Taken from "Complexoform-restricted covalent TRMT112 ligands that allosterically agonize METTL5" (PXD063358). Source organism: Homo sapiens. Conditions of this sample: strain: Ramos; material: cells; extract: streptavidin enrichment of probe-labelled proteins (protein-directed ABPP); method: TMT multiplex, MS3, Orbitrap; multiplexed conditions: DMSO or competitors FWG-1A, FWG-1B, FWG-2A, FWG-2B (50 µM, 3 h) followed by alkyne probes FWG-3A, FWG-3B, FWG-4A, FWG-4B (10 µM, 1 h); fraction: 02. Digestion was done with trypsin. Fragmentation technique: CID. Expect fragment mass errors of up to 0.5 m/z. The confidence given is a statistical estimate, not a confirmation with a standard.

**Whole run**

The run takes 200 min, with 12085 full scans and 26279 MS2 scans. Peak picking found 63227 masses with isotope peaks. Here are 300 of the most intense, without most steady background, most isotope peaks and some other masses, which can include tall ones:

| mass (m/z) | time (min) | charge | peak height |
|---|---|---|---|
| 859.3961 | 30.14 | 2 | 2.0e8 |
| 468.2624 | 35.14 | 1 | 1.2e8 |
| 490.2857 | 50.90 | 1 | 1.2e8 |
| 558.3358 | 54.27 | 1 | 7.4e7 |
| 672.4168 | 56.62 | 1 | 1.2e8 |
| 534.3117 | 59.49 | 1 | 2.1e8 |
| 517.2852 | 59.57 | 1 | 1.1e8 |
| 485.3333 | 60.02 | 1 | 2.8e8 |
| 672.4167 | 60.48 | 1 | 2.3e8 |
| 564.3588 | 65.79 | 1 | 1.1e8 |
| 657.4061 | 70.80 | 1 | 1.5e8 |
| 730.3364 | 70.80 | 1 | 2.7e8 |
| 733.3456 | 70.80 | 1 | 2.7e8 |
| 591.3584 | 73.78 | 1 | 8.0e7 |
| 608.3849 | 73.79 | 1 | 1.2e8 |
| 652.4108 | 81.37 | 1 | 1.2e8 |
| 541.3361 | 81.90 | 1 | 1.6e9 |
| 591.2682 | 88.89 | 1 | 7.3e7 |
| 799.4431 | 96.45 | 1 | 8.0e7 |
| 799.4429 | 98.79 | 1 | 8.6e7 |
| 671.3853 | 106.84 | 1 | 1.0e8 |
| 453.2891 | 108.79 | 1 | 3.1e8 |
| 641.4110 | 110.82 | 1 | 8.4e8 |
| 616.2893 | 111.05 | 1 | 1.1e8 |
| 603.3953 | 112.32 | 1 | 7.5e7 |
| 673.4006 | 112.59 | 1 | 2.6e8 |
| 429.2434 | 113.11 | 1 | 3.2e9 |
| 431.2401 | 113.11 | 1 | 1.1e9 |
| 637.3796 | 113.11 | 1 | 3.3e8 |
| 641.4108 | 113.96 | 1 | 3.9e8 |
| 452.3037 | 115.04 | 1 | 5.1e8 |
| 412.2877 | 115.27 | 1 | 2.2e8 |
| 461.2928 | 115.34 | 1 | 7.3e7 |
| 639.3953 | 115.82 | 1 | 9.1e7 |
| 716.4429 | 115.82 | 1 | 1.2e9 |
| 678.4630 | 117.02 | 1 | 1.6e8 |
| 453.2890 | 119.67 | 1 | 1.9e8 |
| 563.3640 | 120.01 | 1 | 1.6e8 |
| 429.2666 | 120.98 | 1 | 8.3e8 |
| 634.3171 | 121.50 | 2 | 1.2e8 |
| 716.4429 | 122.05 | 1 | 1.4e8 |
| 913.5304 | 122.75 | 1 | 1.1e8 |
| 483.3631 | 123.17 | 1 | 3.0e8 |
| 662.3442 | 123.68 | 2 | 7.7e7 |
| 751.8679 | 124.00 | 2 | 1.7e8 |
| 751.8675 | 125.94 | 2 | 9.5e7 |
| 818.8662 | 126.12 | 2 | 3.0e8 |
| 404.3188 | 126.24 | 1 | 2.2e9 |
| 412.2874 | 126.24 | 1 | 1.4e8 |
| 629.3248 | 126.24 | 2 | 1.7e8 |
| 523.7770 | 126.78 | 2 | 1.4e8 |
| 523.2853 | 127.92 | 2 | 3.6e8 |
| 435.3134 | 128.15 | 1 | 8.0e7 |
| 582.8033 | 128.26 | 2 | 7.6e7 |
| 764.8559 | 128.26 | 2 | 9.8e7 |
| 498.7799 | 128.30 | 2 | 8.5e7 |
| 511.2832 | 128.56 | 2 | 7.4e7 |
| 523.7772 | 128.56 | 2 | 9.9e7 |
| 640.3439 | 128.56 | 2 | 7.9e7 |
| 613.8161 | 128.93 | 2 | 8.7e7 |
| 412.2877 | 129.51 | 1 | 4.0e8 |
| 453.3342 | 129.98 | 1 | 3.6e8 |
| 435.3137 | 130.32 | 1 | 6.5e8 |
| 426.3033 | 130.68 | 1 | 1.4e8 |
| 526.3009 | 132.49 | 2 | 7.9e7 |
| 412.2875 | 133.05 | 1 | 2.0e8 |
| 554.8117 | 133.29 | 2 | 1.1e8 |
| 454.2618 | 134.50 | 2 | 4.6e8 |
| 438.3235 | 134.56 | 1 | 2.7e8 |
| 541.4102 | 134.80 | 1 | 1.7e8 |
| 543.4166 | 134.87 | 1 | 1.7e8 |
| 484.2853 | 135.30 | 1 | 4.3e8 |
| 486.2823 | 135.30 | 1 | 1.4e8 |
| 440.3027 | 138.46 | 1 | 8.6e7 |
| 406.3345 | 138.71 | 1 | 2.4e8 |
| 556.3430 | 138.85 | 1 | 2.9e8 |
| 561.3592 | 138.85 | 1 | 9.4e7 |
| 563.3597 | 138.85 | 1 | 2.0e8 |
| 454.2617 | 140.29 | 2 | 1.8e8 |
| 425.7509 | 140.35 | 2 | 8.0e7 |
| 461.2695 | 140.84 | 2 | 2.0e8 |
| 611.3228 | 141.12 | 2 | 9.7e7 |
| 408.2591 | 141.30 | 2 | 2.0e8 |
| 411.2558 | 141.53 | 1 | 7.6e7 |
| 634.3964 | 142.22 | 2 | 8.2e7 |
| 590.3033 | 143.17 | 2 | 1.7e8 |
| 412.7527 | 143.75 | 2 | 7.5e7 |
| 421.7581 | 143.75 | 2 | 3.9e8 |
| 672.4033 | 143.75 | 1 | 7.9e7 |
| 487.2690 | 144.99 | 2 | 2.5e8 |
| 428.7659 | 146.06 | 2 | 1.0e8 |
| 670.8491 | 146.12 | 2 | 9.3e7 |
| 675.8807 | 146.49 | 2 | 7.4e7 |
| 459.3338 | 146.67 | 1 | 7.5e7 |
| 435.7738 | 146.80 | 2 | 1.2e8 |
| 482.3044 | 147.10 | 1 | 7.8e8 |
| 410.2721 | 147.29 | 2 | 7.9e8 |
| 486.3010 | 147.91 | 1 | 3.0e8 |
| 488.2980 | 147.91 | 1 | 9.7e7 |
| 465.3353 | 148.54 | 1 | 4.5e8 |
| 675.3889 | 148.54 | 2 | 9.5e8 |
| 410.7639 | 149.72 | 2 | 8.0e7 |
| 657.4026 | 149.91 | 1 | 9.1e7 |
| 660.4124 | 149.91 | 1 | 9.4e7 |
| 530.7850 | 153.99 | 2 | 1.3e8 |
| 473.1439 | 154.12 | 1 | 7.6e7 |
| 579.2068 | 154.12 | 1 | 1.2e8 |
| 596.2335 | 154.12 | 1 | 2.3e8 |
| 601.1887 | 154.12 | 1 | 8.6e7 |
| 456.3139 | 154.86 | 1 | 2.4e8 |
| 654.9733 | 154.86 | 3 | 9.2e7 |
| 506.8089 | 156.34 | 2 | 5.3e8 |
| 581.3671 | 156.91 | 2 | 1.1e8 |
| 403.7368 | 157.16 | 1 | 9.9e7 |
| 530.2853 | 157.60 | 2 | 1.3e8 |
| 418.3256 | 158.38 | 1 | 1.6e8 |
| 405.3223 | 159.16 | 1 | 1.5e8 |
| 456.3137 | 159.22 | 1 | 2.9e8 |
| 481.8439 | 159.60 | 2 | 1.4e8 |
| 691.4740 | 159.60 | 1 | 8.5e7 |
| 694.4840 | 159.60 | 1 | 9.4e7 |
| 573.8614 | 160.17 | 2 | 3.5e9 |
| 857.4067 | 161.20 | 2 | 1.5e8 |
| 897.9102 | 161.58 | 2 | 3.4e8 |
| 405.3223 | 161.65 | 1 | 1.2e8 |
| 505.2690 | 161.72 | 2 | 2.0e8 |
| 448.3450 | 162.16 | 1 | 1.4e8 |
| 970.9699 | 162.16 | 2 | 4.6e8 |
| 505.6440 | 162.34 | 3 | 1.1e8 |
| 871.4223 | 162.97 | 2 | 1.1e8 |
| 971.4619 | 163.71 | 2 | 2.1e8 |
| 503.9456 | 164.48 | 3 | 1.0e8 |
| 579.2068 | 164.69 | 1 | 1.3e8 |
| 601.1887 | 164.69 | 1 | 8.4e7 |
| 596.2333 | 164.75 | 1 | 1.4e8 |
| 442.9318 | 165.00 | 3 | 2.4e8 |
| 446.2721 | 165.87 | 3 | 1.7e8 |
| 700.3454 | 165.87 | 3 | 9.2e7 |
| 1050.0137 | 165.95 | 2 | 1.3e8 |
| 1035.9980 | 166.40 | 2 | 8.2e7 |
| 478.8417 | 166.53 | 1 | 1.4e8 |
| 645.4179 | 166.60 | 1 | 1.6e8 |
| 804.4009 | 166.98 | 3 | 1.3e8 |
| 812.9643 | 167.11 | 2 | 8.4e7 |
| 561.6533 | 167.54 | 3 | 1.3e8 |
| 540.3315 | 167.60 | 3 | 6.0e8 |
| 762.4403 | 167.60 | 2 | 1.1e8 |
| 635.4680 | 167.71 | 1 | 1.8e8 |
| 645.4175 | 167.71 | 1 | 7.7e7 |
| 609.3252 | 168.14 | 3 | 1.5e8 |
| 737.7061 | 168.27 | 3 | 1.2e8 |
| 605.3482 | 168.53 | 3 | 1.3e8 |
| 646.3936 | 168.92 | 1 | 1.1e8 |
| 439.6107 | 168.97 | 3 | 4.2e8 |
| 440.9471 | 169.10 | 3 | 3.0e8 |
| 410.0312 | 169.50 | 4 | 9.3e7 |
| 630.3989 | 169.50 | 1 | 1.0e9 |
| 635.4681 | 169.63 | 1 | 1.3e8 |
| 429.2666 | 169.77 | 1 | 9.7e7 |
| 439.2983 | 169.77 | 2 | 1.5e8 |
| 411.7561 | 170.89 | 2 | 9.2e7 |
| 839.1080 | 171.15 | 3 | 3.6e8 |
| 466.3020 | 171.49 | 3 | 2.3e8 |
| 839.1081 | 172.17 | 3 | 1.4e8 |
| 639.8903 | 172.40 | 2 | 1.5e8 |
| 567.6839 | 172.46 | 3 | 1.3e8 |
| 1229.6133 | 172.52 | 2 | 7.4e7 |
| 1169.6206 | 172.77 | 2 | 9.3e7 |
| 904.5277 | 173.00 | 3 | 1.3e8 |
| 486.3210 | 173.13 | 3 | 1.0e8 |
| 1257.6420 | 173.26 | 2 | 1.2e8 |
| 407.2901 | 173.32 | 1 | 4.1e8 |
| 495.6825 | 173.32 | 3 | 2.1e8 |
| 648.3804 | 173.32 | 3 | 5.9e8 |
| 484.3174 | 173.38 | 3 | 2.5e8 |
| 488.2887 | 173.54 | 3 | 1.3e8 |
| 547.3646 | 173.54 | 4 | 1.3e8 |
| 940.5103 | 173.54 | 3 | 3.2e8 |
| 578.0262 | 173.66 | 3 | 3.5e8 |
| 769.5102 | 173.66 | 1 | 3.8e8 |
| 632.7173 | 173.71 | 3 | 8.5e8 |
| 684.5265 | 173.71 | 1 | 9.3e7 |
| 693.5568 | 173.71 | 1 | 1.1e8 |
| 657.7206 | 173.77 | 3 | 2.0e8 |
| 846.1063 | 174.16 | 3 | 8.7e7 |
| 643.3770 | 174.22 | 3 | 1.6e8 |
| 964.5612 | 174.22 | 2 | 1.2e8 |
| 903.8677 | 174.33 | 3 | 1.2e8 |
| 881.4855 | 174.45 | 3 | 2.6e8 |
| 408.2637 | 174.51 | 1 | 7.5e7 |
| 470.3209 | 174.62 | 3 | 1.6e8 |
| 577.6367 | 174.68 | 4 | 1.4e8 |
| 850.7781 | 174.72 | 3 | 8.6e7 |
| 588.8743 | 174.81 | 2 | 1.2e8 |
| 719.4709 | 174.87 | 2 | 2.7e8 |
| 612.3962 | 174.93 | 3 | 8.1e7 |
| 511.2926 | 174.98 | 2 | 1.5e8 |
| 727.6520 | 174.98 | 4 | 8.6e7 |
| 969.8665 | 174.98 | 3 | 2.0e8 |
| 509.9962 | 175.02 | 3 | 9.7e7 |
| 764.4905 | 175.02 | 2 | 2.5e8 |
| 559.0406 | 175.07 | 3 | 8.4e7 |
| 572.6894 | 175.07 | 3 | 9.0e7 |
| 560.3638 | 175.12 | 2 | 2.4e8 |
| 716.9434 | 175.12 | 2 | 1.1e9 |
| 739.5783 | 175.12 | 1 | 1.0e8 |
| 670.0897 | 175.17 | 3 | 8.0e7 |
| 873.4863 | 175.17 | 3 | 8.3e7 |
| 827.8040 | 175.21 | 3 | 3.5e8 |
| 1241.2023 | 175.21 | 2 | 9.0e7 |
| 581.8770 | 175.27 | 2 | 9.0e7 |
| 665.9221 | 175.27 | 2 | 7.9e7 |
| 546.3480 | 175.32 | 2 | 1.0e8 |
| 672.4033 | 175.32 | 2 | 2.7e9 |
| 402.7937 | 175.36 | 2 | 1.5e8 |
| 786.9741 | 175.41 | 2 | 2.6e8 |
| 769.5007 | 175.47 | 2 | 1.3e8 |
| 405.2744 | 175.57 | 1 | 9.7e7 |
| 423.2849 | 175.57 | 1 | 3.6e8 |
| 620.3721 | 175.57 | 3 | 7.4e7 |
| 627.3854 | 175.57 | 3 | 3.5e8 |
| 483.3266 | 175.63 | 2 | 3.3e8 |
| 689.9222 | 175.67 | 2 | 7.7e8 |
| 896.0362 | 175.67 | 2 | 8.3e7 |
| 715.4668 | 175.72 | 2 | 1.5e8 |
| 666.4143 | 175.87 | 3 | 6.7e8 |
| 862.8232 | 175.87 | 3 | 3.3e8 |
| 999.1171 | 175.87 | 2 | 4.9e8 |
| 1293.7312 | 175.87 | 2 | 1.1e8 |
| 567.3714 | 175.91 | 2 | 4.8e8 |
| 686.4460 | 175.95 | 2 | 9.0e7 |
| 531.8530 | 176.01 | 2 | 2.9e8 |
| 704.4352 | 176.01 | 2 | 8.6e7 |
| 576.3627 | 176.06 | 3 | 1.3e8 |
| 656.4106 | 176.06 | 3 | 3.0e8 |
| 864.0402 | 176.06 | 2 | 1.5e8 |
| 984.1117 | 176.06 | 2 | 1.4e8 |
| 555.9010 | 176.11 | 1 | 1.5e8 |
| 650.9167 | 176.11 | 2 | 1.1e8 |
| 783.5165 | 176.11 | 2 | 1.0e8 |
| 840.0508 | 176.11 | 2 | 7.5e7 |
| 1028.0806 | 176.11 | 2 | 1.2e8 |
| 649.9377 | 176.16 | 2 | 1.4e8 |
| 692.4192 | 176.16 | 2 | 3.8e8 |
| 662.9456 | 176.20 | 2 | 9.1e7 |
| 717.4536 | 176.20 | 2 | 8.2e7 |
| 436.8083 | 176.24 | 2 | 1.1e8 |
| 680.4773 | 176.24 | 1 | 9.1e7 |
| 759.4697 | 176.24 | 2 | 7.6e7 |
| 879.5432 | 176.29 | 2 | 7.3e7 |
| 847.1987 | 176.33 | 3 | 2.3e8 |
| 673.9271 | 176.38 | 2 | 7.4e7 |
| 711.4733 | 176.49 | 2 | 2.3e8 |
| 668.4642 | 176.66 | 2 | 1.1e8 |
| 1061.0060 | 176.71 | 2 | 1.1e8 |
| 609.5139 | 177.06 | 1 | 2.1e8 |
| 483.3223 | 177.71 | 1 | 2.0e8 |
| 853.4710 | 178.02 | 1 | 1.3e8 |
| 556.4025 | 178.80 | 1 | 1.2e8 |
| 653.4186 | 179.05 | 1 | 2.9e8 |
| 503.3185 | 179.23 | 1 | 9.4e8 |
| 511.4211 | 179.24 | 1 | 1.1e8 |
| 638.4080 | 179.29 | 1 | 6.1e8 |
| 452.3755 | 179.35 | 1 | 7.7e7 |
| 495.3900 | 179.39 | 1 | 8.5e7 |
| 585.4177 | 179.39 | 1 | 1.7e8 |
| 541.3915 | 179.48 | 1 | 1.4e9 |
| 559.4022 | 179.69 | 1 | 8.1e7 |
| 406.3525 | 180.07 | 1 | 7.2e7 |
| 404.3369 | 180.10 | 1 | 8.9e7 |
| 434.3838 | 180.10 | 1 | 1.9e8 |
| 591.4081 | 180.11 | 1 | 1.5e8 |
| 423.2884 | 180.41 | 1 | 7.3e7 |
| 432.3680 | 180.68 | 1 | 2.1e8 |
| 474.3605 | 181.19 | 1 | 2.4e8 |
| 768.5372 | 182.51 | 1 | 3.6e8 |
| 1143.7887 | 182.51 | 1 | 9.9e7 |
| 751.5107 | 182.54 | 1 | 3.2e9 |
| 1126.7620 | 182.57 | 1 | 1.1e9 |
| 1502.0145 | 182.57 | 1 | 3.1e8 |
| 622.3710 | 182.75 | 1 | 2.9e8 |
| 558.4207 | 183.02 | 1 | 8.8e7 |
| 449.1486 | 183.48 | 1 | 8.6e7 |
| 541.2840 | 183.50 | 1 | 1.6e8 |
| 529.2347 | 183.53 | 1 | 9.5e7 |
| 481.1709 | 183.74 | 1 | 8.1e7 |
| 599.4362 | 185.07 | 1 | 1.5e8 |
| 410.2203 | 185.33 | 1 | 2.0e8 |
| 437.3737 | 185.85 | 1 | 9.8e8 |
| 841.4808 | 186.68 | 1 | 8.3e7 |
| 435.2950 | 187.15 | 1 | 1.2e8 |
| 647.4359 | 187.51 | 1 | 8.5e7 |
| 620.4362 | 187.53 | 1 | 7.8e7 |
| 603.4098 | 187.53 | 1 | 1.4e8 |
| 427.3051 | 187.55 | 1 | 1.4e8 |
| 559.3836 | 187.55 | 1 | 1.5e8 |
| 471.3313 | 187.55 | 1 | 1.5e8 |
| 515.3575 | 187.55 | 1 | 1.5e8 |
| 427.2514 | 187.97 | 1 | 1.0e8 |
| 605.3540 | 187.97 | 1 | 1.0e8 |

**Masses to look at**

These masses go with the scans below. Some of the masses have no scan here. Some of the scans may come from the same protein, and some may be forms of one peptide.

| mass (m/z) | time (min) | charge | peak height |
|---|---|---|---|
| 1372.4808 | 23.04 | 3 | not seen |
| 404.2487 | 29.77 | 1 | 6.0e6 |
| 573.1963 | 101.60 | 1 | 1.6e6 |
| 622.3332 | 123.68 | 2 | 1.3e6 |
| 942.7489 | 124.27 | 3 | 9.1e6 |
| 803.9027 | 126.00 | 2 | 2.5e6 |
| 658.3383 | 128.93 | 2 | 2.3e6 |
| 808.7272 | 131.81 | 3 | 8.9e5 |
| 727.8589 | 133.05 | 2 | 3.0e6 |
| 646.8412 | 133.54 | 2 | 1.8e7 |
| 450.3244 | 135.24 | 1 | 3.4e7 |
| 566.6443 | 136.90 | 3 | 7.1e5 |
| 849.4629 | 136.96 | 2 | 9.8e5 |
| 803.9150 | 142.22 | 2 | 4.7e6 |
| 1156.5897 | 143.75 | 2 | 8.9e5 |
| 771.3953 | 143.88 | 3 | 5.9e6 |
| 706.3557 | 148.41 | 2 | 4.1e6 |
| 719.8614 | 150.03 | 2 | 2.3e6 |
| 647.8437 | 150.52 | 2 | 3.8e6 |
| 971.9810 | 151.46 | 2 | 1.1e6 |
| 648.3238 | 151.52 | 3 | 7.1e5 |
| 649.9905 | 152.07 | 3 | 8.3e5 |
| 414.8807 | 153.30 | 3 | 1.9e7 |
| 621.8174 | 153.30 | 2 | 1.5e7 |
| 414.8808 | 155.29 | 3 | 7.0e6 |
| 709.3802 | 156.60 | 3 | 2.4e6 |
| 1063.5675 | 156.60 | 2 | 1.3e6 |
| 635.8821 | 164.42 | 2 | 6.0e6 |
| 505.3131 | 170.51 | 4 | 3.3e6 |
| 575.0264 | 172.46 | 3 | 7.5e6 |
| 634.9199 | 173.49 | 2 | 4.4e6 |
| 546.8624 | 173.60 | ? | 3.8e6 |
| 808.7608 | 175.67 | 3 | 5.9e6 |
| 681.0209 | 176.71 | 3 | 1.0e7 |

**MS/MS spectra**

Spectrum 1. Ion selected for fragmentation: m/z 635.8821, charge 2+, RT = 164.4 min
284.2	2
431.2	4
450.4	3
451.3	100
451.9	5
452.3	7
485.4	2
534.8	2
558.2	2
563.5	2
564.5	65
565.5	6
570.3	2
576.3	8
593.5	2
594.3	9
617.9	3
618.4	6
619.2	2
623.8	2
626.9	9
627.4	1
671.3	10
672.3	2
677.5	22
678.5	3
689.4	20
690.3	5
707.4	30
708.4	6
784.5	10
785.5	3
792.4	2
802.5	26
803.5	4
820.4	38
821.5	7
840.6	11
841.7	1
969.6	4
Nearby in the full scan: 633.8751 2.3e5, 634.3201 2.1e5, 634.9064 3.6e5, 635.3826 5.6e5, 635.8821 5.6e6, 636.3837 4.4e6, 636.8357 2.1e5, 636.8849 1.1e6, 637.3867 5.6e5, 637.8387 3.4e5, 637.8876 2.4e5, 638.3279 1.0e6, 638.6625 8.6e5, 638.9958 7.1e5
Peak labels:
y1: 451.3
y2: 564.5
y3: 677.5
y4: 840.6
y5: 969.6
y6^2: 534.8
b4: 431.2
b5: 594.3
b6: 707.4
b7: 820.4
b3-18: 284.2
b5-18: 576.3
b6-18: 689.4
b7-18: 802.5
a7: 792.4
prec-18^2: 626.9
y2 13C: 565.5
y3 13C: 678.5
b6-18 13C: 690.3
b6 13C: 708.4
b7 13C: 821.5
y4 13C: 841.7
Candidate sequences:
1. TTVEYLIK[TMTpro] 99%
From: Acetyl-CoA carboxylase 1 (ACACA, Q13085)

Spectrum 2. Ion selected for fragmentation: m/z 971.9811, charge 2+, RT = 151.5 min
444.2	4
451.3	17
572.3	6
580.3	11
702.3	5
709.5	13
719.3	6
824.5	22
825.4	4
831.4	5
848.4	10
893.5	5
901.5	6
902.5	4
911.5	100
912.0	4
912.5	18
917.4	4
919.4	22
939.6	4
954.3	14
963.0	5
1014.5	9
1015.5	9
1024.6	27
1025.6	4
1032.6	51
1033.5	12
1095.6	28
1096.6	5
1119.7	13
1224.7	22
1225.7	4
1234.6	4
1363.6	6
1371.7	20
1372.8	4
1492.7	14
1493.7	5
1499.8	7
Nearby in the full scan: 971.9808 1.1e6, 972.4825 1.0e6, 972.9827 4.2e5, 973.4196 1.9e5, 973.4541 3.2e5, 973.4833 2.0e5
Peak labels:
y1: 451.3
y2: 580.3
y3: 709.5
y4: 824.5
y5: 911.5
y6: 1024.6
y7: 1095.6
y8: 1224.7
y9: 1371.7
y10: 1499.8
b4: 444.2
b5: 572.3
b6: 719.3
b7: 848.4
b8: 919.4
b9: 1032.6
b10: 1119.7
b11: 1234.6
b12: 1363.6
b13: 1492.7
y5-18: 893.5
b6-17: 702.3
b7-17: 831.4
b8-18: 901.5
b9-18: 1014.5
prec-18^2: 963.0
y4 13C: 825.4
y6 13C: 1025.6
b9 13C: 1033.5
y7 13C: 1096.6
y8 13C: 1225.7
y9 13C: 1372.8
b13 13C: 1493.7
Candidate sequences:
1. DSQLQFEAISDEEK[TMTpro] 99%
From: DNA primase large subunit (PRIM2, P49643)

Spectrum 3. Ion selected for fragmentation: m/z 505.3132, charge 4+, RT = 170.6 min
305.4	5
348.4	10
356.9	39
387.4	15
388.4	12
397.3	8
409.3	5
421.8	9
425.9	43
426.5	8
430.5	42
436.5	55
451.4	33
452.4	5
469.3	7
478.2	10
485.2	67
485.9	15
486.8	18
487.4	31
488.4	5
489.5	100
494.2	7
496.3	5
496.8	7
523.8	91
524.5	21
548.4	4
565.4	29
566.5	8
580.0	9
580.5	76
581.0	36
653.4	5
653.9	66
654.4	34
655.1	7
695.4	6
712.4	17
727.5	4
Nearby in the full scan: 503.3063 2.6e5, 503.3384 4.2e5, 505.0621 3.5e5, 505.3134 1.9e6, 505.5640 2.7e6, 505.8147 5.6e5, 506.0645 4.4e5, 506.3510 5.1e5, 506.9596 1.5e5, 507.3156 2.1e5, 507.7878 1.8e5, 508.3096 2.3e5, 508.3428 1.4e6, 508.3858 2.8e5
Peak labels:
y1: 451.4
y2: 565.4
y3: 712.4
y3^2: 356.9
y4^2: 430.5
y5^2: 486.8
b2^2: 425.9
b4^2: 523.8
b5^2: 580.5
b6^2: 653.9
b7^2: 727.5
y2-17: 548.4
y3-17: 695.4
y1 13C: 452.4
y2 13C: 566.5
Candidate sequences:
1. [TMTpro]-IK[TMTpro]PVLM[Oxidation]M[Oxidation]NK[TMTpro] 99%
From: Elongation factor 2 (EEF2, P13639)

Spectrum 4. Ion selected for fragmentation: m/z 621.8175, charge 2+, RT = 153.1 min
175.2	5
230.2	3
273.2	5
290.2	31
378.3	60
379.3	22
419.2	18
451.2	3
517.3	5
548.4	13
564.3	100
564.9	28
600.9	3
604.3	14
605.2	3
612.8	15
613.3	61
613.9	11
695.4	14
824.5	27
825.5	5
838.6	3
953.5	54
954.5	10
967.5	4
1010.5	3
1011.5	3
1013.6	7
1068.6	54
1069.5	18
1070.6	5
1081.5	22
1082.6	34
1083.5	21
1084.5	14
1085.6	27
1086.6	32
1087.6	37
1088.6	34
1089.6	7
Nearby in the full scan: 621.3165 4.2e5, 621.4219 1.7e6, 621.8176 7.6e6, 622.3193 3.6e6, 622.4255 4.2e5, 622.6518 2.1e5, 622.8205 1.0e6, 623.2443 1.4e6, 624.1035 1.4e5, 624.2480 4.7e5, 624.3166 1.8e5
Peak labels:
y1: 175.2
y2: 290.2
y3: 419.2
y6^2: 564.3
b2: 548.4
b4: 824.5
b5: 953.5
b6: 1068.6
y2-17: 273.2
b3 or y5: 695.4
prec-18^2: 612.8
b4 13C: 825.5
b5 13C: 954.5
b6 13C: 1069.5
Candidate sequences:
1. DK[TMTpro]FEEDR 99%
From: Acetyl-CoA carboxylase 1 (ACACA, Q13085)

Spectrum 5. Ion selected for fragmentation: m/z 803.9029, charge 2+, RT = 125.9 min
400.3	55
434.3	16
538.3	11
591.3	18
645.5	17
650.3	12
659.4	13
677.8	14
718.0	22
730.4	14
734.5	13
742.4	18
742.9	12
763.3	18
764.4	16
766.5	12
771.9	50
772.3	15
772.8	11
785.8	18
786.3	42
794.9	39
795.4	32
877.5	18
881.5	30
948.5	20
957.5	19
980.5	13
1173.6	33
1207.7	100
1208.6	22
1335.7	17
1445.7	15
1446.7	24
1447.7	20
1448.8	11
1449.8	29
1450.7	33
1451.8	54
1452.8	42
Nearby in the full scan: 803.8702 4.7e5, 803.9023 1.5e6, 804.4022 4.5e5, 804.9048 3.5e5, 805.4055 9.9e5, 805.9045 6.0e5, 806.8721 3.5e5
Peak labels:
y3: 400.3
y6: 659.4
y7: 730.4
y9: 957.5
y11: 1173.6
b1: 434.3
b3: 650.3
b4: 764.4
b5: 877.5
b6: 948.5
b9: 1207.7
b10: 1335.7
prec-18^2: 794.9
b9 13C: 1208.6
Candidate sequences:
1. [TMTpro]-ESENLASGDQPR 99%
From: tRNA (guanine(26)-N(2))-dimethyltransferase (TRMT1, Q9NXH9)

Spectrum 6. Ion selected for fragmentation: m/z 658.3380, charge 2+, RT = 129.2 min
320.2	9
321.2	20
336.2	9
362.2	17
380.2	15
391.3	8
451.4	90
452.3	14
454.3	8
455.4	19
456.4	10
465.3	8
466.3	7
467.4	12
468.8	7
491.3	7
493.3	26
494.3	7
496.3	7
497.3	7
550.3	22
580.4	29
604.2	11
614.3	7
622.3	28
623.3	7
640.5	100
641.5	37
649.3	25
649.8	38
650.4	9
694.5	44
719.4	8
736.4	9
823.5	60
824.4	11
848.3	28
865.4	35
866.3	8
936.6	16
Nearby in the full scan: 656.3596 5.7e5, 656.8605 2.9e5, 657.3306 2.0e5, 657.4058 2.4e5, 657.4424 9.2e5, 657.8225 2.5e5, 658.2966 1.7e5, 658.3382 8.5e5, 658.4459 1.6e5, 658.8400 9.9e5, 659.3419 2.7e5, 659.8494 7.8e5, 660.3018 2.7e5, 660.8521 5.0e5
Peak labels:
y1: 451.4
y2: 580.4
y3: 694.5
y4: 823.5
y5: 936.6
y5^2: 468.8
y6^2: 550.3
b3: 380.2
b4: 493.3
b5: 622.3
b6: 736.4
b7: 865.4
b3-18: 362.2
b6-17: 719.4
b7-17: 848.3
a4: 465.3
prec-18^2: 649.3
y1 13C: 452.3
b4 13C: 494.3
b5 13C: 623.3
y4 13C: 824.4
b7 13C: 866.3
Candidate sequences:
1. DTYIENEK[TMTpro] 99%
From: Dolichyl-diphosphooligosaccharide--protein glycosyltransferase subunit 1 (RPN1, P04843)

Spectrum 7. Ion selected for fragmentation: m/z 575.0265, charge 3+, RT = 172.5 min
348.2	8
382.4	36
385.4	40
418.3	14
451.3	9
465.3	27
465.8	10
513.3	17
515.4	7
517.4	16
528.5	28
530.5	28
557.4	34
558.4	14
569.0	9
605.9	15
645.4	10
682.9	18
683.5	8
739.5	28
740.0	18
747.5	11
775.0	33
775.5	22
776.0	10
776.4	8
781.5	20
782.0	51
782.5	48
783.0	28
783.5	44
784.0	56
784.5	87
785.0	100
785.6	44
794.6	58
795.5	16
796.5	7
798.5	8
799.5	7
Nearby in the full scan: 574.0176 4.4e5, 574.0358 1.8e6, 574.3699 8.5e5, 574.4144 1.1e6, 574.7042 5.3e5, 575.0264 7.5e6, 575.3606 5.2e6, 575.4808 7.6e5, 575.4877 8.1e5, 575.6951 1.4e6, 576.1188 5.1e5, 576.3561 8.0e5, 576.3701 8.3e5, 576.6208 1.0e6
Peak labels:
y5: 513.3
y8: 794.6
b1: 418.3
b2: 517.4
b3: 645.4
b5^2: 465.3
b8^2: 605.9
b10^2: 682.9
b11^2: 739.5
b12^2: 775.0
y8 13C: 795.5
Candidate sequences:
1. [TMTpro]-LVQQRPALPGLAR 99%
From: HEAT repeat-containing protein 3 (HEATR3, Q7Z4Q2)

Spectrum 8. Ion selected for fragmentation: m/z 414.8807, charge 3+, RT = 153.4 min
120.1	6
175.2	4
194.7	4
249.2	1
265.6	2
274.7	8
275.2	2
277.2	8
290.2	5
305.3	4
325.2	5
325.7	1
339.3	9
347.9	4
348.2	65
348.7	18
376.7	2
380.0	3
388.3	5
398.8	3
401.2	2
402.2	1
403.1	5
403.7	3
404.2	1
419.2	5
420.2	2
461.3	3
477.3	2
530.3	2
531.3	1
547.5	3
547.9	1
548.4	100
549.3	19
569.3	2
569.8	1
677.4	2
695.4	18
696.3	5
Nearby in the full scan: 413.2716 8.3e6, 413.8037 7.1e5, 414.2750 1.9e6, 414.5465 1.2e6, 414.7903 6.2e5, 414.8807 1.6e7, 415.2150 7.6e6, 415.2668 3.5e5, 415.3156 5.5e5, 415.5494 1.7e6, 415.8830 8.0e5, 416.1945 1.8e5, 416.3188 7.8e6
Same neutral mass as scan 4, at another charge and at about the same time. Shared peaks include that scan's y1, y2 and y3.
Peak labels:
y1: 175.2
y2: 290.2
y3: 419.2
y5^2: 348.2
y3-18: 401.2
y4^2 or b2^2: 274.7
y5-18^2 or b3-18^2: 339.3
y4 or b2: 548.4
y5 or b3: 695.4
imm. F: 120.1
y3 13C: 420.2
Candidate sequences:
1. DK[TMTpro]FEEDR 85%
2. [TMTpro]-VEYQEDR 10%
From: Acetyl-CoA carboxylase 1 (ACACA, Q13085)

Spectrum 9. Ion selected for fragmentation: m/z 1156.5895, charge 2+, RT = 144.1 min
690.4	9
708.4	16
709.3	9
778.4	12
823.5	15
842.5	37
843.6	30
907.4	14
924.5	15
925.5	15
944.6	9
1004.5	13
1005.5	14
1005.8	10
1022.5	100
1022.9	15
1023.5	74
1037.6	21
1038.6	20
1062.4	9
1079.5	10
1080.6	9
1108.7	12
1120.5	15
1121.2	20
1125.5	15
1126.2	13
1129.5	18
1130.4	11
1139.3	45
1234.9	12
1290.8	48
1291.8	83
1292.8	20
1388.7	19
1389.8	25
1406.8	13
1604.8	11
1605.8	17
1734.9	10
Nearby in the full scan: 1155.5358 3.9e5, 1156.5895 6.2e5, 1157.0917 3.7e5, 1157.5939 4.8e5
Peak labels:
y3: 708.4
y4: 823.5
y5: 924.5
y6: 1037.6
y9: 1290.8
y14^2: 925.5
b5: 778.4
b6: 907.4
b7: 1022.5
b8: 1079.5
b11: 1388.7
b13: 1604.8
y3-18: 690.4
b7-18: 1004.5
b7-17: 1005.5
y3 13C: 709.3
Candidate sequences:
1. [TMTpro]-SAGEEEDGPVLTDEQK[TMTpro] 99%
From: ADP-ribosylation factor-like protein 6-interacting protein 4 (ARL6IP4, Q66PJ3)

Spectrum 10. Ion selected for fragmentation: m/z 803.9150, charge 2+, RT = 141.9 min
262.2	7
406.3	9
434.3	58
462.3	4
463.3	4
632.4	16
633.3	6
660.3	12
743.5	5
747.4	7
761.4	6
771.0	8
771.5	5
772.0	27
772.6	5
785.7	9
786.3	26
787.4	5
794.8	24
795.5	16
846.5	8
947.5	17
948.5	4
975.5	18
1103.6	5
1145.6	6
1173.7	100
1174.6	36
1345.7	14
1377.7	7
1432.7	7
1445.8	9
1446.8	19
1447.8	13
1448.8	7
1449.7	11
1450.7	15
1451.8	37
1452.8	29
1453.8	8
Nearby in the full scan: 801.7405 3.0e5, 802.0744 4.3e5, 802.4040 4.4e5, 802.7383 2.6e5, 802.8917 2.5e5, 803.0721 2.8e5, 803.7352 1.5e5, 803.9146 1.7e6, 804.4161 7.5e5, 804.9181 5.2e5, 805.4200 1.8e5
Peak labels:
y2: 262.2
y6: 761.4
y8: 947.5
y10: 1173.7
b1: 434.3
b3: 660.3
b4: 747.4
b5: 846.5
b6: 975.5
b7: 1103.6
b9: 1345.7
b10: 1432.7
y6-18: 743.5
a1: 406.3
y5 or a3: 632.4
prec-18^2: 794.8
y8 13C: 948.5
y10 13C: 1174.6
Candidate sequences:
1. [TMTpro]-EPESVEQLESR 99%
From: Sorting nexin-8 (SNX8, Q9Y5X2)

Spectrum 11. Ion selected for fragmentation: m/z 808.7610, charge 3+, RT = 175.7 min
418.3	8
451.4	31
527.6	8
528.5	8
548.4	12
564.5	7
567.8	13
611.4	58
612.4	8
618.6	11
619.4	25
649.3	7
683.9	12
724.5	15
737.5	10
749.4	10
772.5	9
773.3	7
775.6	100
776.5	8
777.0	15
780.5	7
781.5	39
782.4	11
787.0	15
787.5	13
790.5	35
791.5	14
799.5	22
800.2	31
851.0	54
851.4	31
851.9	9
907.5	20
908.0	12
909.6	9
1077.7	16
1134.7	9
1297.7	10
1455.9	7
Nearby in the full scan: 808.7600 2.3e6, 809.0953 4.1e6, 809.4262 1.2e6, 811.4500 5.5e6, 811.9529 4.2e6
Peak labels:
y1: 451.4
y2: 611.4
y3: 724.5
y4: 781.5
y5: 909.6
y7^2: 564.5
b2: 548.4
b3: 619.4
b7: 1077.7
b8: 1134.7
b8^2: 567.8
b9: 1297.7
b9^2: 649.3
b13^2: 851.0
b14^2: 907.5
b5-18: 799.5
b10-18^2: 683.9
b11-18^2: 749.4
y2 13C: 612.4
y4 13C: 782.4
Candidate sequences:
1. [TMTpro]-GWAPTFLGYSMQGLC[Carbamidomethyl]K[TMTpro] 99%
From: Solute carrier family 25 member 3 (SLC25A3, Q00325)

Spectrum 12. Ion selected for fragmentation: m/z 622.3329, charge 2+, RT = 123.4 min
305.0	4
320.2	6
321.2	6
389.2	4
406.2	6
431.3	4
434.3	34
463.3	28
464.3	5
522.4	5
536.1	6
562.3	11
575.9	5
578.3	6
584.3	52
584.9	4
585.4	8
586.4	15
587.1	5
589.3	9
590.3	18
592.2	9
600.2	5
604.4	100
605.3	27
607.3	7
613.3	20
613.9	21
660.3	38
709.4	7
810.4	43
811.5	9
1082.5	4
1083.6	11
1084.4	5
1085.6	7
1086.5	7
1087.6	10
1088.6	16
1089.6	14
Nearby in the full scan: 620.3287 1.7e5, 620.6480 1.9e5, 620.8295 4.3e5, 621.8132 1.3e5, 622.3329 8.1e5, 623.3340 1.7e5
Peak labels: -
Candidate sequences: unassigned

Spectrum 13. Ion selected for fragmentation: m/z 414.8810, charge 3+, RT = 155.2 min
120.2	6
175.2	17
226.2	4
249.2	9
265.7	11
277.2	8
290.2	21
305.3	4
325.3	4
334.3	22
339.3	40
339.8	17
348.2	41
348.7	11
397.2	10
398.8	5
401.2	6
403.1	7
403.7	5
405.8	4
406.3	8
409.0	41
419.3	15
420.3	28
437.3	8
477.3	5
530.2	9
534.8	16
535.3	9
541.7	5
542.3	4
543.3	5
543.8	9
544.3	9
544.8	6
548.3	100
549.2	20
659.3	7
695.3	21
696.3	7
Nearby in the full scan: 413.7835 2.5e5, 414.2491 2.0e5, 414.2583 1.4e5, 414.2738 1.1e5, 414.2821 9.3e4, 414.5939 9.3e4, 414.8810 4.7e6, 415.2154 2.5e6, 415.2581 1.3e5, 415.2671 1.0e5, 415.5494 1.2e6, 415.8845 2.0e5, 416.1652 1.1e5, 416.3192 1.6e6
Same neutral mass as scan 4, in a different charge state, but 2 min later. The peaks in common include scan 4's y1, y2 and y3.
Peak labels:
y1: 175.2
y2: 290.2
y3: 419.3
y4: 548.3
y5: 695.3
b5^2: 477.3
b6^2: 534.8
y3-18: 401.2
b4-18^2: 403.7
y4-18^2 or b2-18^2: 265.7
y5-18^2 or b3-18^2: 339.3
y5^2 or b3^2: 348.2
y4-18 or b2-18: 530.2
prec-18^3: 409.0
imm. F: 120.2
y4 13C: 549.2
y5 13C: 696.3
Candidate sequences:
1. DK[TMTpro]FEEDR 95%
From: Acetyl-CoA carboxylase 1 (ACACA, Q13085)

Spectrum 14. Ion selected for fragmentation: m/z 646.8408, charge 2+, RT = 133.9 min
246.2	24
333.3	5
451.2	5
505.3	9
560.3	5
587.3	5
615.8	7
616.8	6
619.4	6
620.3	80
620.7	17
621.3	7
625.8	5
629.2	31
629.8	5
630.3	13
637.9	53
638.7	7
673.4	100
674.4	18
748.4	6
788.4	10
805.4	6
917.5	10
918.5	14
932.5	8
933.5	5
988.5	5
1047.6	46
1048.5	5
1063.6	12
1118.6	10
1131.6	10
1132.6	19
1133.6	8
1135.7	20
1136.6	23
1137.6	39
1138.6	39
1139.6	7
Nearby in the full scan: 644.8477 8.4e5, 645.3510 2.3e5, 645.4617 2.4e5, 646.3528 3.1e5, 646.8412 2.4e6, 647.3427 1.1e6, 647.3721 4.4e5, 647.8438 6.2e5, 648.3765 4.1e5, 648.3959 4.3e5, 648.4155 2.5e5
Peak labels:
y2: 246.2
y7: 673.4
y8: 788.4
y9: 917.5
b2: 505.3
b3: 620.3
b5: 748.4
b6: 805.4
b7: 918.5
b8: 1047.6
b9: 1118.6
prec-18^2: 637.9
y7 13C: 674.4
b8 13C: 1048.5
Candidate sequences:
1. [TMTpro]-AEDGAGLEAR 99%
From: Coiled-coil domain-containing protein 71L (CCDC71L, Q8N9Z2)

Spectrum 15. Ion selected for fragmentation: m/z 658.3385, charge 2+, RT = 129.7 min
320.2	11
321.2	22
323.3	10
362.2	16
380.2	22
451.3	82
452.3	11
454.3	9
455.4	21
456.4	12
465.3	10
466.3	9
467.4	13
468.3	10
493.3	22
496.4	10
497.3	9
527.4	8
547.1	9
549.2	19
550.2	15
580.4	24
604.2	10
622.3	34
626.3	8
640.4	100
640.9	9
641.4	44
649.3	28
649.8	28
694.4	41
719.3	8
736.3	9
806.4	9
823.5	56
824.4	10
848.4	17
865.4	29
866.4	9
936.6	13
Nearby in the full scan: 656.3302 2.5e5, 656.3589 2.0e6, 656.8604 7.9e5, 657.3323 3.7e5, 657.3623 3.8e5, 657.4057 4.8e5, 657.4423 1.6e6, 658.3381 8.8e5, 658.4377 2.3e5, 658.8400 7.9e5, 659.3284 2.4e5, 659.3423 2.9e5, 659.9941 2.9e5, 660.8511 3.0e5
Same precursor as scan 6 and at about the same time. Shared peaks include that scan's b5, b6, b7, y1, y2, y3, y4 and y5.
Peak labels:
y1: 451.3
y2: 580.4
y3: 694.4
y4: 823.5
y5: 936.6
b3: 380.2
b4: 493.3
b5: 622.3
b6: 736.3
b7: 865.4
y4-17: 806.4
b3-18: 362.2
b5-18: 604.2
b6-17: 719.3
b7-17: 848.4
prec-18^2: 649.3
y1 13C: 452.3
y4 13C: 824.4
b7 13C: 866.4
Candidate sequences:
1. DTYIENEK[TMTpro] 99%
From: Dolichyl-diphosphooligosaccharide--protein glycosyltransferase subunit 1 (RPN1, P04843)

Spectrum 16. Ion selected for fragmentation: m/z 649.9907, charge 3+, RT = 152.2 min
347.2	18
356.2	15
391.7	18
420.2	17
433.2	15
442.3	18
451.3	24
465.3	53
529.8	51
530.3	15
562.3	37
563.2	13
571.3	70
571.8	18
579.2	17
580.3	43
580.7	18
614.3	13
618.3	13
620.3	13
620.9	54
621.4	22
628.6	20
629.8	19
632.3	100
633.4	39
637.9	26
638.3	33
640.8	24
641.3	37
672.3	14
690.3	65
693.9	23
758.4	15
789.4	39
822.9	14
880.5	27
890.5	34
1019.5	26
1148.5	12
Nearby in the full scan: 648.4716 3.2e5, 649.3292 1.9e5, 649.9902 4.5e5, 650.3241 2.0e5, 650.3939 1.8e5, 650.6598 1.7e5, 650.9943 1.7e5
Peak labels:
y3: 433.2
y4: 562.3
y5: 690.3
y6: 789.4
y7: 890.5
y8: 1019.5
y9: 1148.5
b1: 442.3
b6^2: 465.3
b7^2: 529.8
b8^2: 580.3
b10^2: 693.9
b11^2: 758.4
b12^2: 822.9
y5-18: 672.3
b8-18^2: 571.3
b9-18^2: 620.9
y4 13C: 563.2
Candidate sequences:
1. [TMTpro]-HVSTAEETVQEEER 99%
From: Sentrin-specific protease 1 (SENP1, Q9P0U3)

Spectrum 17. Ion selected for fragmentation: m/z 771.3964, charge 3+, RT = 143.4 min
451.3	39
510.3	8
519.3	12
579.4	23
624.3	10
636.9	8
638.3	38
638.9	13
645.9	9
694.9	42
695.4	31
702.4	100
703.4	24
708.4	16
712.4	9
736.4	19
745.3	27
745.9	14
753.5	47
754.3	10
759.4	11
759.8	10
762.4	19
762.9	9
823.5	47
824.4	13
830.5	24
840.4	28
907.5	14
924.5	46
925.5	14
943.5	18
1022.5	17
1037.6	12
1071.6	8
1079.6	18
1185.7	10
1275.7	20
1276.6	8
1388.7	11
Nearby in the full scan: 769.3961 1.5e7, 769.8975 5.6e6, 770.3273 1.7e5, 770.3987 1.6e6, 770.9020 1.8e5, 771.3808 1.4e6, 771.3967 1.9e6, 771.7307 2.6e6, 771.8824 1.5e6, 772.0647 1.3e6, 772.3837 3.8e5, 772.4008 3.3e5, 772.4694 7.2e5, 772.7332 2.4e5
Same neutral mass as scan 9, in a different charge state. Shared peaks include that scan's b6, b7, b8, b11, y3, y4, y5 and y6.
Peak labels:
y1: 451.3
y2: 579.4
y3: 708.4
y4: 823.5
y5: 924.5
y6: 1037.6
y6^2: 519.3
y9^2: 645.9
b6: 907.5
b7: 1022.5
b8: 1079.6
b10: 1275.7
b10^2: 638.3
b11: 1388.7
b11^2: 694.9
b12^2: 745.3
y6-18^2: 510.3
y9-18^2: 636.9
b12-18^2: 736.4
y4 13C: 824.4
b10 13C: 1276.6
Candidate sequences:
1. [TMTpro]-SAGEEEDGPVLTDEQK[TMTpro] 99%
From: ADP-ribosylation factor-like protein 6-interacting protein 4 (ARL6IP4, Q66PJ3)

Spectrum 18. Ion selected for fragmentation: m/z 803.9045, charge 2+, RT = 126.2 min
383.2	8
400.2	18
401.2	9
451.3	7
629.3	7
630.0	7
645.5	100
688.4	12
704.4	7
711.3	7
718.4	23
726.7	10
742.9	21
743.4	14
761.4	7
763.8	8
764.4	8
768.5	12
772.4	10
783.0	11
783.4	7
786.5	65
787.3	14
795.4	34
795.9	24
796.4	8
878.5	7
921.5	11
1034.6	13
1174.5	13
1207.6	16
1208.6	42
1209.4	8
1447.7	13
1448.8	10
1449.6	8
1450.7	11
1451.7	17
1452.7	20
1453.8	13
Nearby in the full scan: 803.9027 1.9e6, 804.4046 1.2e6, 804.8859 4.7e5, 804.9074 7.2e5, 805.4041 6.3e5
The same precursor as scan 5 and at about the same time. The peaks in common include scan 5's b4, b9 and y3.
Peak labels:
y3: 400.2
b4: 764.4
b9: 1207.6
y3-17: 383.2
prec-18^2: 795.4
Candidate sequences:
1. [TMTpro]-ESENLASGDQPR 60%
2. another sequence or form 40%
From: tRNA (guanine(26)-N(2))-dimethyltransferase (TRMT1, Q9NXH9), if the peptide is right

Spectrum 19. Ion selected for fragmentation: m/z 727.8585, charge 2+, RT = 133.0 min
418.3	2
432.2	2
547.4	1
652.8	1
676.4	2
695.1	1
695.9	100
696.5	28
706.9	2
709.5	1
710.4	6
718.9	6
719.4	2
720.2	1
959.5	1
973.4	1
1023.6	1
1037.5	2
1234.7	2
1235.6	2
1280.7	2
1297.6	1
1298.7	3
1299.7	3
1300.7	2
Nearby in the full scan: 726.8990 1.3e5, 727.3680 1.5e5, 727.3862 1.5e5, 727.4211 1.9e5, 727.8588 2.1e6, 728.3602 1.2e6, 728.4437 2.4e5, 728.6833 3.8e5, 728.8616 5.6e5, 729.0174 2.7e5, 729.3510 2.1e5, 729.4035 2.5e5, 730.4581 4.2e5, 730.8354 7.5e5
Peak labels:
y3: 432.2
b1: 418.3
b2: 547.4
b3: 676.4
b6: 1023.6
prec-18^2: 718.9
Candidate sequences:
1. [TMTpro]-IEEM[Oxidation]AEQER 90%
From: Nuclear pore complex protein Nup133 (NUP133, Q8WUM0)

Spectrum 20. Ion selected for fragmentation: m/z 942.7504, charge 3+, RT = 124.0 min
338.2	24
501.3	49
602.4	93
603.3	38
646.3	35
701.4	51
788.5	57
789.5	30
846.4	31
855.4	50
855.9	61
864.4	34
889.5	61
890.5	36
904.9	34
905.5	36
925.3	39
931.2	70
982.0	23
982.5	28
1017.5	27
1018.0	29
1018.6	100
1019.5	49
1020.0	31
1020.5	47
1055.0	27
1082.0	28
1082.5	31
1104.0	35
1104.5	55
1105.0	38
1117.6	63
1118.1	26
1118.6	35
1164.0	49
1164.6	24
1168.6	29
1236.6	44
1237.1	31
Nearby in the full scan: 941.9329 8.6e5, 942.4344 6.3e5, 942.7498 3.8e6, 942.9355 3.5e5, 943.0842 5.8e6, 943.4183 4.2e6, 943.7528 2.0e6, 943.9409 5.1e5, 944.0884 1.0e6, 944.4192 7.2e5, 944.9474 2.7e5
Peak labels: -
Candidate sequences: unidentified

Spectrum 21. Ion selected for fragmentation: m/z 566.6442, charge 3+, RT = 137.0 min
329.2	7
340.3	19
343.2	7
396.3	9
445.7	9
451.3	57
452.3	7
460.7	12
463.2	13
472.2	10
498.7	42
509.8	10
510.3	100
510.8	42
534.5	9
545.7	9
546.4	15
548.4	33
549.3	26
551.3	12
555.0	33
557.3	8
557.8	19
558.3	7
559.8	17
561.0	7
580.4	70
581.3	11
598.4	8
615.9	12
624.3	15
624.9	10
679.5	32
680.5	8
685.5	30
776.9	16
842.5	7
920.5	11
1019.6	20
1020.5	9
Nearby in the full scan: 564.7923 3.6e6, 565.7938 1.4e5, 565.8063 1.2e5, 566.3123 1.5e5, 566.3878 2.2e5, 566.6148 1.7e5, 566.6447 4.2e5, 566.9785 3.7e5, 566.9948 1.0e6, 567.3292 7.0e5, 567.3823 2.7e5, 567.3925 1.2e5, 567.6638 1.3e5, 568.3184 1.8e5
Peak labels:
y1: 451.3
y2: 580.4
y3: 679.5
y3^2: 340.3
b5: 920.5
b5^2: 460.7
b6: 1019.6
b6^2: 510.3
b7^2 or y7-18^2: 559.8
b8^2 or y8-18^2: 624.3
y1 13C: 452.3
y2 13C: 581.3
y3 13C: 680.5
b6 13C: 1020.5
Candidate sequences:
1. [TMTpro]-QEENDVVEK[TMTpro] 99%
From: Sorting nexin-8 (SNX8, Q9Y5X2)

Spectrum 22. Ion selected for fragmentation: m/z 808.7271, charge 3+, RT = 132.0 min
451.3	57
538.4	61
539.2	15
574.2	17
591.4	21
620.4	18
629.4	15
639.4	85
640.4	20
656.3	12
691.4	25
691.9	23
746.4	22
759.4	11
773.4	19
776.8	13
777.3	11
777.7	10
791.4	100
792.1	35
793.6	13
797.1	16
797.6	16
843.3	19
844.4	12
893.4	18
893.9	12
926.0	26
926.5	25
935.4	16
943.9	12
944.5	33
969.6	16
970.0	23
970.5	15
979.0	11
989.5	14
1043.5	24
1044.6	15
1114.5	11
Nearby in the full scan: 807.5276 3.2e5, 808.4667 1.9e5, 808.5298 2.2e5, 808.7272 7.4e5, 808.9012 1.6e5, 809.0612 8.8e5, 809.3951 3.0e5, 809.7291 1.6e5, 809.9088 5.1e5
Peak labels:
y1: 451.3
y2: 538.4
y3: 639.4
y8^2: 591.4
y10^2: 691.4
y12^2: 791.4
y15^2: 926.0
y16^2: 970.0
b5: 574.2
b8: 843.3
b10: 1043.5
b11: 1114.5
b17^2: 893.4
b18^2: 943.9
y2 13C: 539.2
y3 13C: 640.4
b8 13C: 844.4
b10 13C: 1044.6
Candidate sequences:
1. NNEESPTATVAEQGEDITSK[TMTpro] 99%
From: Peptidyl-prolyl cis-trans isomerase FKBP5 (FKBP5, Q13451)

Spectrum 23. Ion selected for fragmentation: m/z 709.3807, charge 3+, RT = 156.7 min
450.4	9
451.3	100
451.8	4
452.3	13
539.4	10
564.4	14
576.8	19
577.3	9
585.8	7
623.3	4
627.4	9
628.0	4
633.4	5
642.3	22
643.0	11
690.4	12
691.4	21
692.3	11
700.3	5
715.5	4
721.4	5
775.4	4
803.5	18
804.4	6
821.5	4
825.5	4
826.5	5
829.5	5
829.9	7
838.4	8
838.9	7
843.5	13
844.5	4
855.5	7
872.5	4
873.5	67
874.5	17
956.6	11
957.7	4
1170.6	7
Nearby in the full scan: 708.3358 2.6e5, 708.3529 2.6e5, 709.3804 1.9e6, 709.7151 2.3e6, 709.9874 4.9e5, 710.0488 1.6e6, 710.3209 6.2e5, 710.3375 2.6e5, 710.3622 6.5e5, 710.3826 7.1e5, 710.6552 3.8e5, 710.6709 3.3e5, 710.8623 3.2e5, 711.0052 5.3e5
Peak labels:
y1: 451.3
y2: 564.4
y3: 715.5
y4: 843.5
y5: 956.6
y8^2: 627.4
b4: 623.3
b6: 873.5
b9: 1170.6
b9^2: 585.8
b10^2: 642.3
b13^2: 838.4
y4-18: 825.5
y4-17: 826.5
b6-18: 855.5
b9-18^2: 576.8
b10-18^2: 633.4
b13-18^2: 829.5
y4 13C: 844.5
b6 13C: 874.5
y5 13C: 957.7
Candidate sequences:
1. [TMTpro]-SSGSSYPSLLQC[Trioxidation]LK[TMTpro] 90%
From: Trypsin (P00761, Sus scrofa), a common contaminant

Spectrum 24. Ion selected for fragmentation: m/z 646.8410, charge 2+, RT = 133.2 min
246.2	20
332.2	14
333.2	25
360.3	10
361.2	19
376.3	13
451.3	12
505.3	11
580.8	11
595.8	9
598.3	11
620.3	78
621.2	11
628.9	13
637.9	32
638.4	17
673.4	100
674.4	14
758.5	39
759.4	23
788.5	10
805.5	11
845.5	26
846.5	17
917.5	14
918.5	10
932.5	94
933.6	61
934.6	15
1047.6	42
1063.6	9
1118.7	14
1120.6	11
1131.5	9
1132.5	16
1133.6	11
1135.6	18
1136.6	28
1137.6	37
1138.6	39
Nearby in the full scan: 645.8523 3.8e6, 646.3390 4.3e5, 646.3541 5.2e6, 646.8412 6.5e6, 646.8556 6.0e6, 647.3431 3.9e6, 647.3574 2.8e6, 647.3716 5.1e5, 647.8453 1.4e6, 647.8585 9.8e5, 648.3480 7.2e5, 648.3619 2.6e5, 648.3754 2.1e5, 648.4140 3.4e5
The same precursor as scan 14. Shared peaks include scan 14's b3, b6, b8, b9, y2, y7, y8 and y9.
Peak labels:
y2: 246.2
y7: 673.4
y8: 788.5
y9: 917.5
b1: 376.3
b2: 505.3
b3: 620.3
b6: 805.5
b8: 1047.6
b9: 1118.7
prec-18^2: 637.9
b3 13C: 621.2
y7 13C: 674.4
Candidate sequences:
1. [TMTpro]-AEDGAGLEAR 99%
From: Coiled-coil domain-containing protein 71L (CCDC71L, Q8N9Z2)

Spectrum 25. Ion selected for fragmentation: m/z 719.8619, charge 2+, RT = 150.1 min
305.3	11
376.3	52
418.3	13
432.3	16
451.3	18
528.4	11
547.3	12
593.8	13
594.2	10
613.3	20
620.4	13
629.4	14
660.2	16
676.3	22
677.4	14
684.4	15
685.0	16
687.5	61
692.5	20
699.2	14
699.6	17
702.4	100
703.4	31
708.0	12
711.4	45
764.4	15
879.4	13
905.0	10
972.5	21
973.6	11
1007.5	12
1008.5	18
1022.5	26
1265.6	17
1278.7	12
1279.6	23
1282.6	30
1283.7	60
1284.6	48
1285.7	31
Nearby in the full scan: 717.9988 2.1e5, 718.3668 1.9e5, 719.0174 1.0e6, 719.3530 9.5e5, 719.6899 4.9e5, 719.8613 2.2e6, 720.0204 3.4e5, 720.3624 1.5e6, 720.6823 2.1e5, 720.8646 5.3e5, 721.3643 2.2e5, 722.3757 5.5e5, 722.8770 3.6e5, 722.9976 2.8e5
Relative to scan 19, this peptide measures about 15.99 Da lighter. The peaks in common include that scan's b1, b2, b3 and y3. Shifted by that mass: scan 19's b6 to 1007.5.
Peak labels:
y3: 432.3
b1: 418.3
b2: 547.3
b3: 676.3
b6: 1007.5
Candidate sequences:
1. [TMTpro]-IEEMAEQER 90%
From: Nuclear pore complex protein Nup133 (NUP133, Q8WUM0)

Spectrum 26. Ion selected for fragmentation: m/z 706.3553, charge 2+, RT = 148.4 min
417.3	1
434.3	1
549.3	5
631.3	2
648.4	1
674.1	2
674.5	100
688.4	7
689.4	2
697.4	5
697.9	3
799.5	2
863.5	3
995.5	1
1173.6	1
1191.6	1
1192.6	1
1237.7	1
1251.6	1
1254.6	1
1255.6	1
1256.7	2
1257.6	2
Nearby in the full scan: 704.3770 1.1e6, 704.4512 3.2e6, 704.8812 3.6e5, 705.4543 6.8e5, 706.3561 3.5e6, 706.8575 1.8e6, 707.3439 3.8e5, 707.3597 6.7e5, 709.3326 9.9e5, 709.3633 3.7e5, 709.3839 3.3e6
Peak labels:
y3: 417.3
y7: 863.5
b1: 434.3
b2: 549.3
b3: 648.4
b6: 995.5
b8: 1237.7
prec-18^2: 697.4
Candidate sequences:
1. [TMTpro]-EDVAM[Oxidation]ELER 90%
From: Methyl-CpG-binding domain protein 4 (MBD4, O95243)

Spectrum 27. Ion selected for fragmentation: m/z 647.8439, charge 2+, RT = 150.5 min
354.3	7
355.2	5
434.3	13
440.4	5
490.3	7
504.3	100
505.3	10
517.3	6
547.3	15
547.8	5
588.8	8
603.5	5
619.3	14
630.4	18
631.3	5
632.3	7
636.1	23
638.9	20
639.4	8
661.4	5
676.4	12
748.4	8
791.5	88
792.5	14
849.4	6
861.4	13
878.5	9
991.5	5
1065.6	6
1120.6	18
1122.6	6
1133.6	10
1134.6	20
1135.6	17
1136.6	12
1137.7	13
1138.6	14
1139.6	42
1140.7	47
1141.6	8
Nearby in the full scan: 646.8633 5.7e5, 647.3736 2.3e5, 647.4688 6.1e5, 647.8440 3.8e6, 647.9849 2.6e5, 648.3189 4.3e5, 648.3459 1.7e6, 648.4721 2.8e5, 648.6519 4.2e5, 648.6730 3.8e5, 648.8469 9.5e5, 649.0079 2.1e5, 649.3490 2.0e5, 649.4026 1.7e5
Peak labels:
y4: 504.3
y5: 619.3
y6: 748.4
y7: 861.4
b1: 434.3
b2: 547.3
b3: 676.4
b4: 791.5
b5: 878.5
b6: 991.5
b7: 1120.6
prec-18^2: 638.9
y4 13C: 505.3
b4 13C: 792.5
Candidate sequences:
1. [TMTpro]-ELEDSLER 99%
From: Huntingtin-interacting protein 1 (HIP1, O00291)

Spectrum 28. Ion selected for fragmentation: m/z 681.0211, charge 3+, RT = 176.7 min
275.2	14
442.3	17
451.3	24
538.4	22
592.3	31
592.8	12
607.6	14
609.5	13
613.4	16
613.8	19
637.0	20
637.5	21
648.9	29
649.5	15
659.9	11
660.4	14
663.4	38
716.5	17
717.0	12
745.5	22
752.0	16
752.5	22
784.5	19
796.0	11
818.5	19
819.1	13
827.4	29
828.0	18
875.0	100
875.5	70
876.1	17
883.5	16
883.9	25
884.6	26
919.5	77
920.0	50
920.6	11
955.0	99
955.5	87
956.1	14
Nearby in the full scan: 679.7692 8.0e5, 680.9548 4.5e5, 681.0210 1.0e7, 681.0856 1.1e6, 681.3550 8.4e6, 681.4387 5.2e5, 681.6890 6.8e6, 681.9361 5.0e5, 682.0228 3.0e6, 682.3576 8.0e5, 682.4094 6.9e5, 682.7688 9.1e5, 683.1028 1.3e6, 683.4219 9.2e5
Peak labels:
y3: 275.2
y7: 745.5
b4: 784.5
b5: 883.5
b7^2: 592.3
b8^2: 648.9
b11^2: 827.4
b12^2: 883.9
b13^2: 919.5
b14^2: 955.0
b11-18^2: 818.5
b12-18^2: 875.0
Candidate sequences:
1. [TMTpro]-VCNYVNWIQQTIAAN 90%
From: Trypsin (P00761, Sus scrofa), a common contaminant

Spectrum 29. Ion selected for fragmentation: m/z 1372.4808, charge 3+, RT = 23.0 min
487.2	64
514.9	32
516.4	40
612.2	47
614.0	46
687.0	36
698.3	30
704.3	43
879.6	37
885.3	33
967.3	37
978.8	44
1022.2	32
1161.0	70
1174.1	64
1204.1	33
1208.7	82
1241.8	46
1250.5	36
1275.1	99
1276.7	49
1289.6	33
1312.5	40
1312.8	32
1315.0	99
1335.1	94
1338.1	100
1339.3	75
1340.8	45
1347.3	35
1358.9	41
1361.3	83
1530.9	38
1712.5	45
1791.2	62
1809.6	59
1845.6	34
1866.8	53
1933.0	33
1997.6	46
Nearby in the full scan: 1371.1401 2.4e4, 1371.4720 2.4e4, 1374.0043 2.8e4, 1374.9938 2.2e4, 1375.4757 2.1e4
Peak labels: -
Candidate sequences: not identified

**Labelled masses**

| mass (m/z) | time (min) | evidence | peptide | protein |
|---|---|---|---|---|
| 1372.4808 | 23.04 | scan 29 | not assigned | - |
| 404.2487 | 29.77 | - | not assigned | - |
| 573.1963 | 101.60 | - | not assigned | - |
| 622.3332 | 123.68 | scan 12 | not assigned | - |
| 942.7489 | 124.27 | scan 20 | not assigned | - |
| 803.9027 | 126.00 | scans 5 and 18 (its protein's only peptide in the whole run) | [TMTpro]-ESENLASGDQPR | TRMT1 (rests on one peptide) |
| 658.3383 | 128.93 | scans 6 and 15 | DTYIENEK[TMTpro] | RPN1 |
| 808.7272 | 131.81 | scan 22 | NNEESPTATVAEQGEDITSK[TMTpro] | FKBP5 |
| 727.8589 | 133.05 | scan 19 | [TMTpro]-IEEM[Oxidation]AEQER | NUP133 |
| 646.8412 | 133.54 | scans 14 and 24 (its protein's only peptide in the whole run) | [TMTpro]-AEDGAGLEAR | CCDC71L (rests on one peptide) |
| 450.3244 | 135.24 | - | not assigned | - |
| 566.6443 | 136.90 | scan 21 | [TMTpro]-QEENDVVEK[TMTpro] | SNX8 |
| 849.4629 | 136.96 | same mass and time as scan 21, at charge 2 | [TMTpro]-QEENDVVEK[TMTpro] | SNX8 |
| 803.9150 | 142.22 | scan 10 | [TMTpro]-EPESVEQLESR | SNX8 |
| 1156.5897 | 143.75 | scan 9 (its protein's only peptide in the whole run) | [TMTpro]-SAGEEEDGPVLTDEQK[TMTpro] | ARL6IP4 (rests on one peptide) |
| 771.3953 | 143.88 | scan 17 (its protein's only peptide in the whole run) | [TMTpro]-SAGEEEDGPVLTDEQK[TMTpro] | ARL6IP4 (rests on one peptide) |
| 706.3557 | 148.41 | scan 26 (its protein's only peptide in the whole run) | [TMTpro]-EDVAM[Oxidation]ELER | MBD4 (rests on one peptide) |
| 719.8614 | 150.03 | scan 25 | [TMTpro]-IEEMAEQER | NUP133 |
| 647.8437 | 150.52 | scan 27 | [TMTpro]-ELEDSLER | HIP1 |
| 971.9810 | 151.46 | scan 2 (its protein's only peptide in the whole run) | DSQLQFEAISDEEK[TMTpro] | PRIM2 (rests on one peptide) |
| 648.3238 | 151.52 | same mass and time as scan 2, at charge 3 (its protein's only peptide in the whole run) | DSQLQFEAISDEEK[TMTpro] | PRIM2 (rests on one peptide) |
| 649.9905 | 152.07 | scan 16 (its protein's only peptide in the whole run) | [TMTpro]-HVSTAEETVQEEER | SENP1 (rests on one peptide) |
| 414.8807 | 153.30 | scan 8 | DK[TMTpro]FEEDR | ACACA |
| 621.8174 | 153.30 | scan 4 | DK[TMTpro]FEEDR | ACACA |
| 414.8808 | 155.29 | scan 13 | DK[TMTpro]FEEDR | ACACA |
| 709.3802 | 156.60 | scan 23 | [TMTpro]-SSGSSYPSLLQC[Trioxidation]LK[TMTpro] | Trypsin (P00761) of Sus scrofa, a contaminant |
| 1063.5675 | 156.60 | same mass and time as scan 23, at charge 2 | [TMTpro]-SSGSSYPSLLQC[Trioxidation]LK[TMTpro] | Trypsin (P00761) of Sus scrofa, a contaminant |
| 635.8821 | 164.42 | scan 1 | TTVEYLIK[TMTpro] | ACACA |
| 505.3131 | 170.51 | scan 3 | [TMTpro]-IK[TMTpro]PVLM[Oxidation]M[Oxidation]NK[TMTpro] | EEF2 |
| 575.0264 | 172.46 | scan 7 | [TMTpro]-LVQQRPALPGLAR | HEATR3 |
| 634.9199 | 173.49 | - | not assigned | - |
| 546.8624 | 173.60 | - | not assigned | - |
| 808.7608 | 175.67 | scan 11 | [TMTpro]-GWAPTFLGYSMQGLC[Carbamidomethyl]K[TMTpro] | SLC25A3 |
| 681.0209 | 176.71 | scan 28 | [TMTpro]-VCNYVNWIQQTIAAN | Trypsin (P00761) of Sus scrofa, a contaminant |

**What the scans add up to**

- Scans 1, 4, 8 and 13: 2 peptides of Acetyl-CoA carboxylase 1 (ACACA, Q13085). These scans cover residues 589-596 and 1362-1368 of its 2346 residues.
- Scans 10 and 21: 2 peptides of Sorting nexin-8 (SNX8, Q9Y5X2). These scans cover residues 308-316 and 365-375 of its 465 residues.
- Scans 23 and 28: 2 peptides of Trypsin (P00761, Sus scrofa), a common contaminant. These scans cover residues 134-147 and 217-231 of its 231 residues.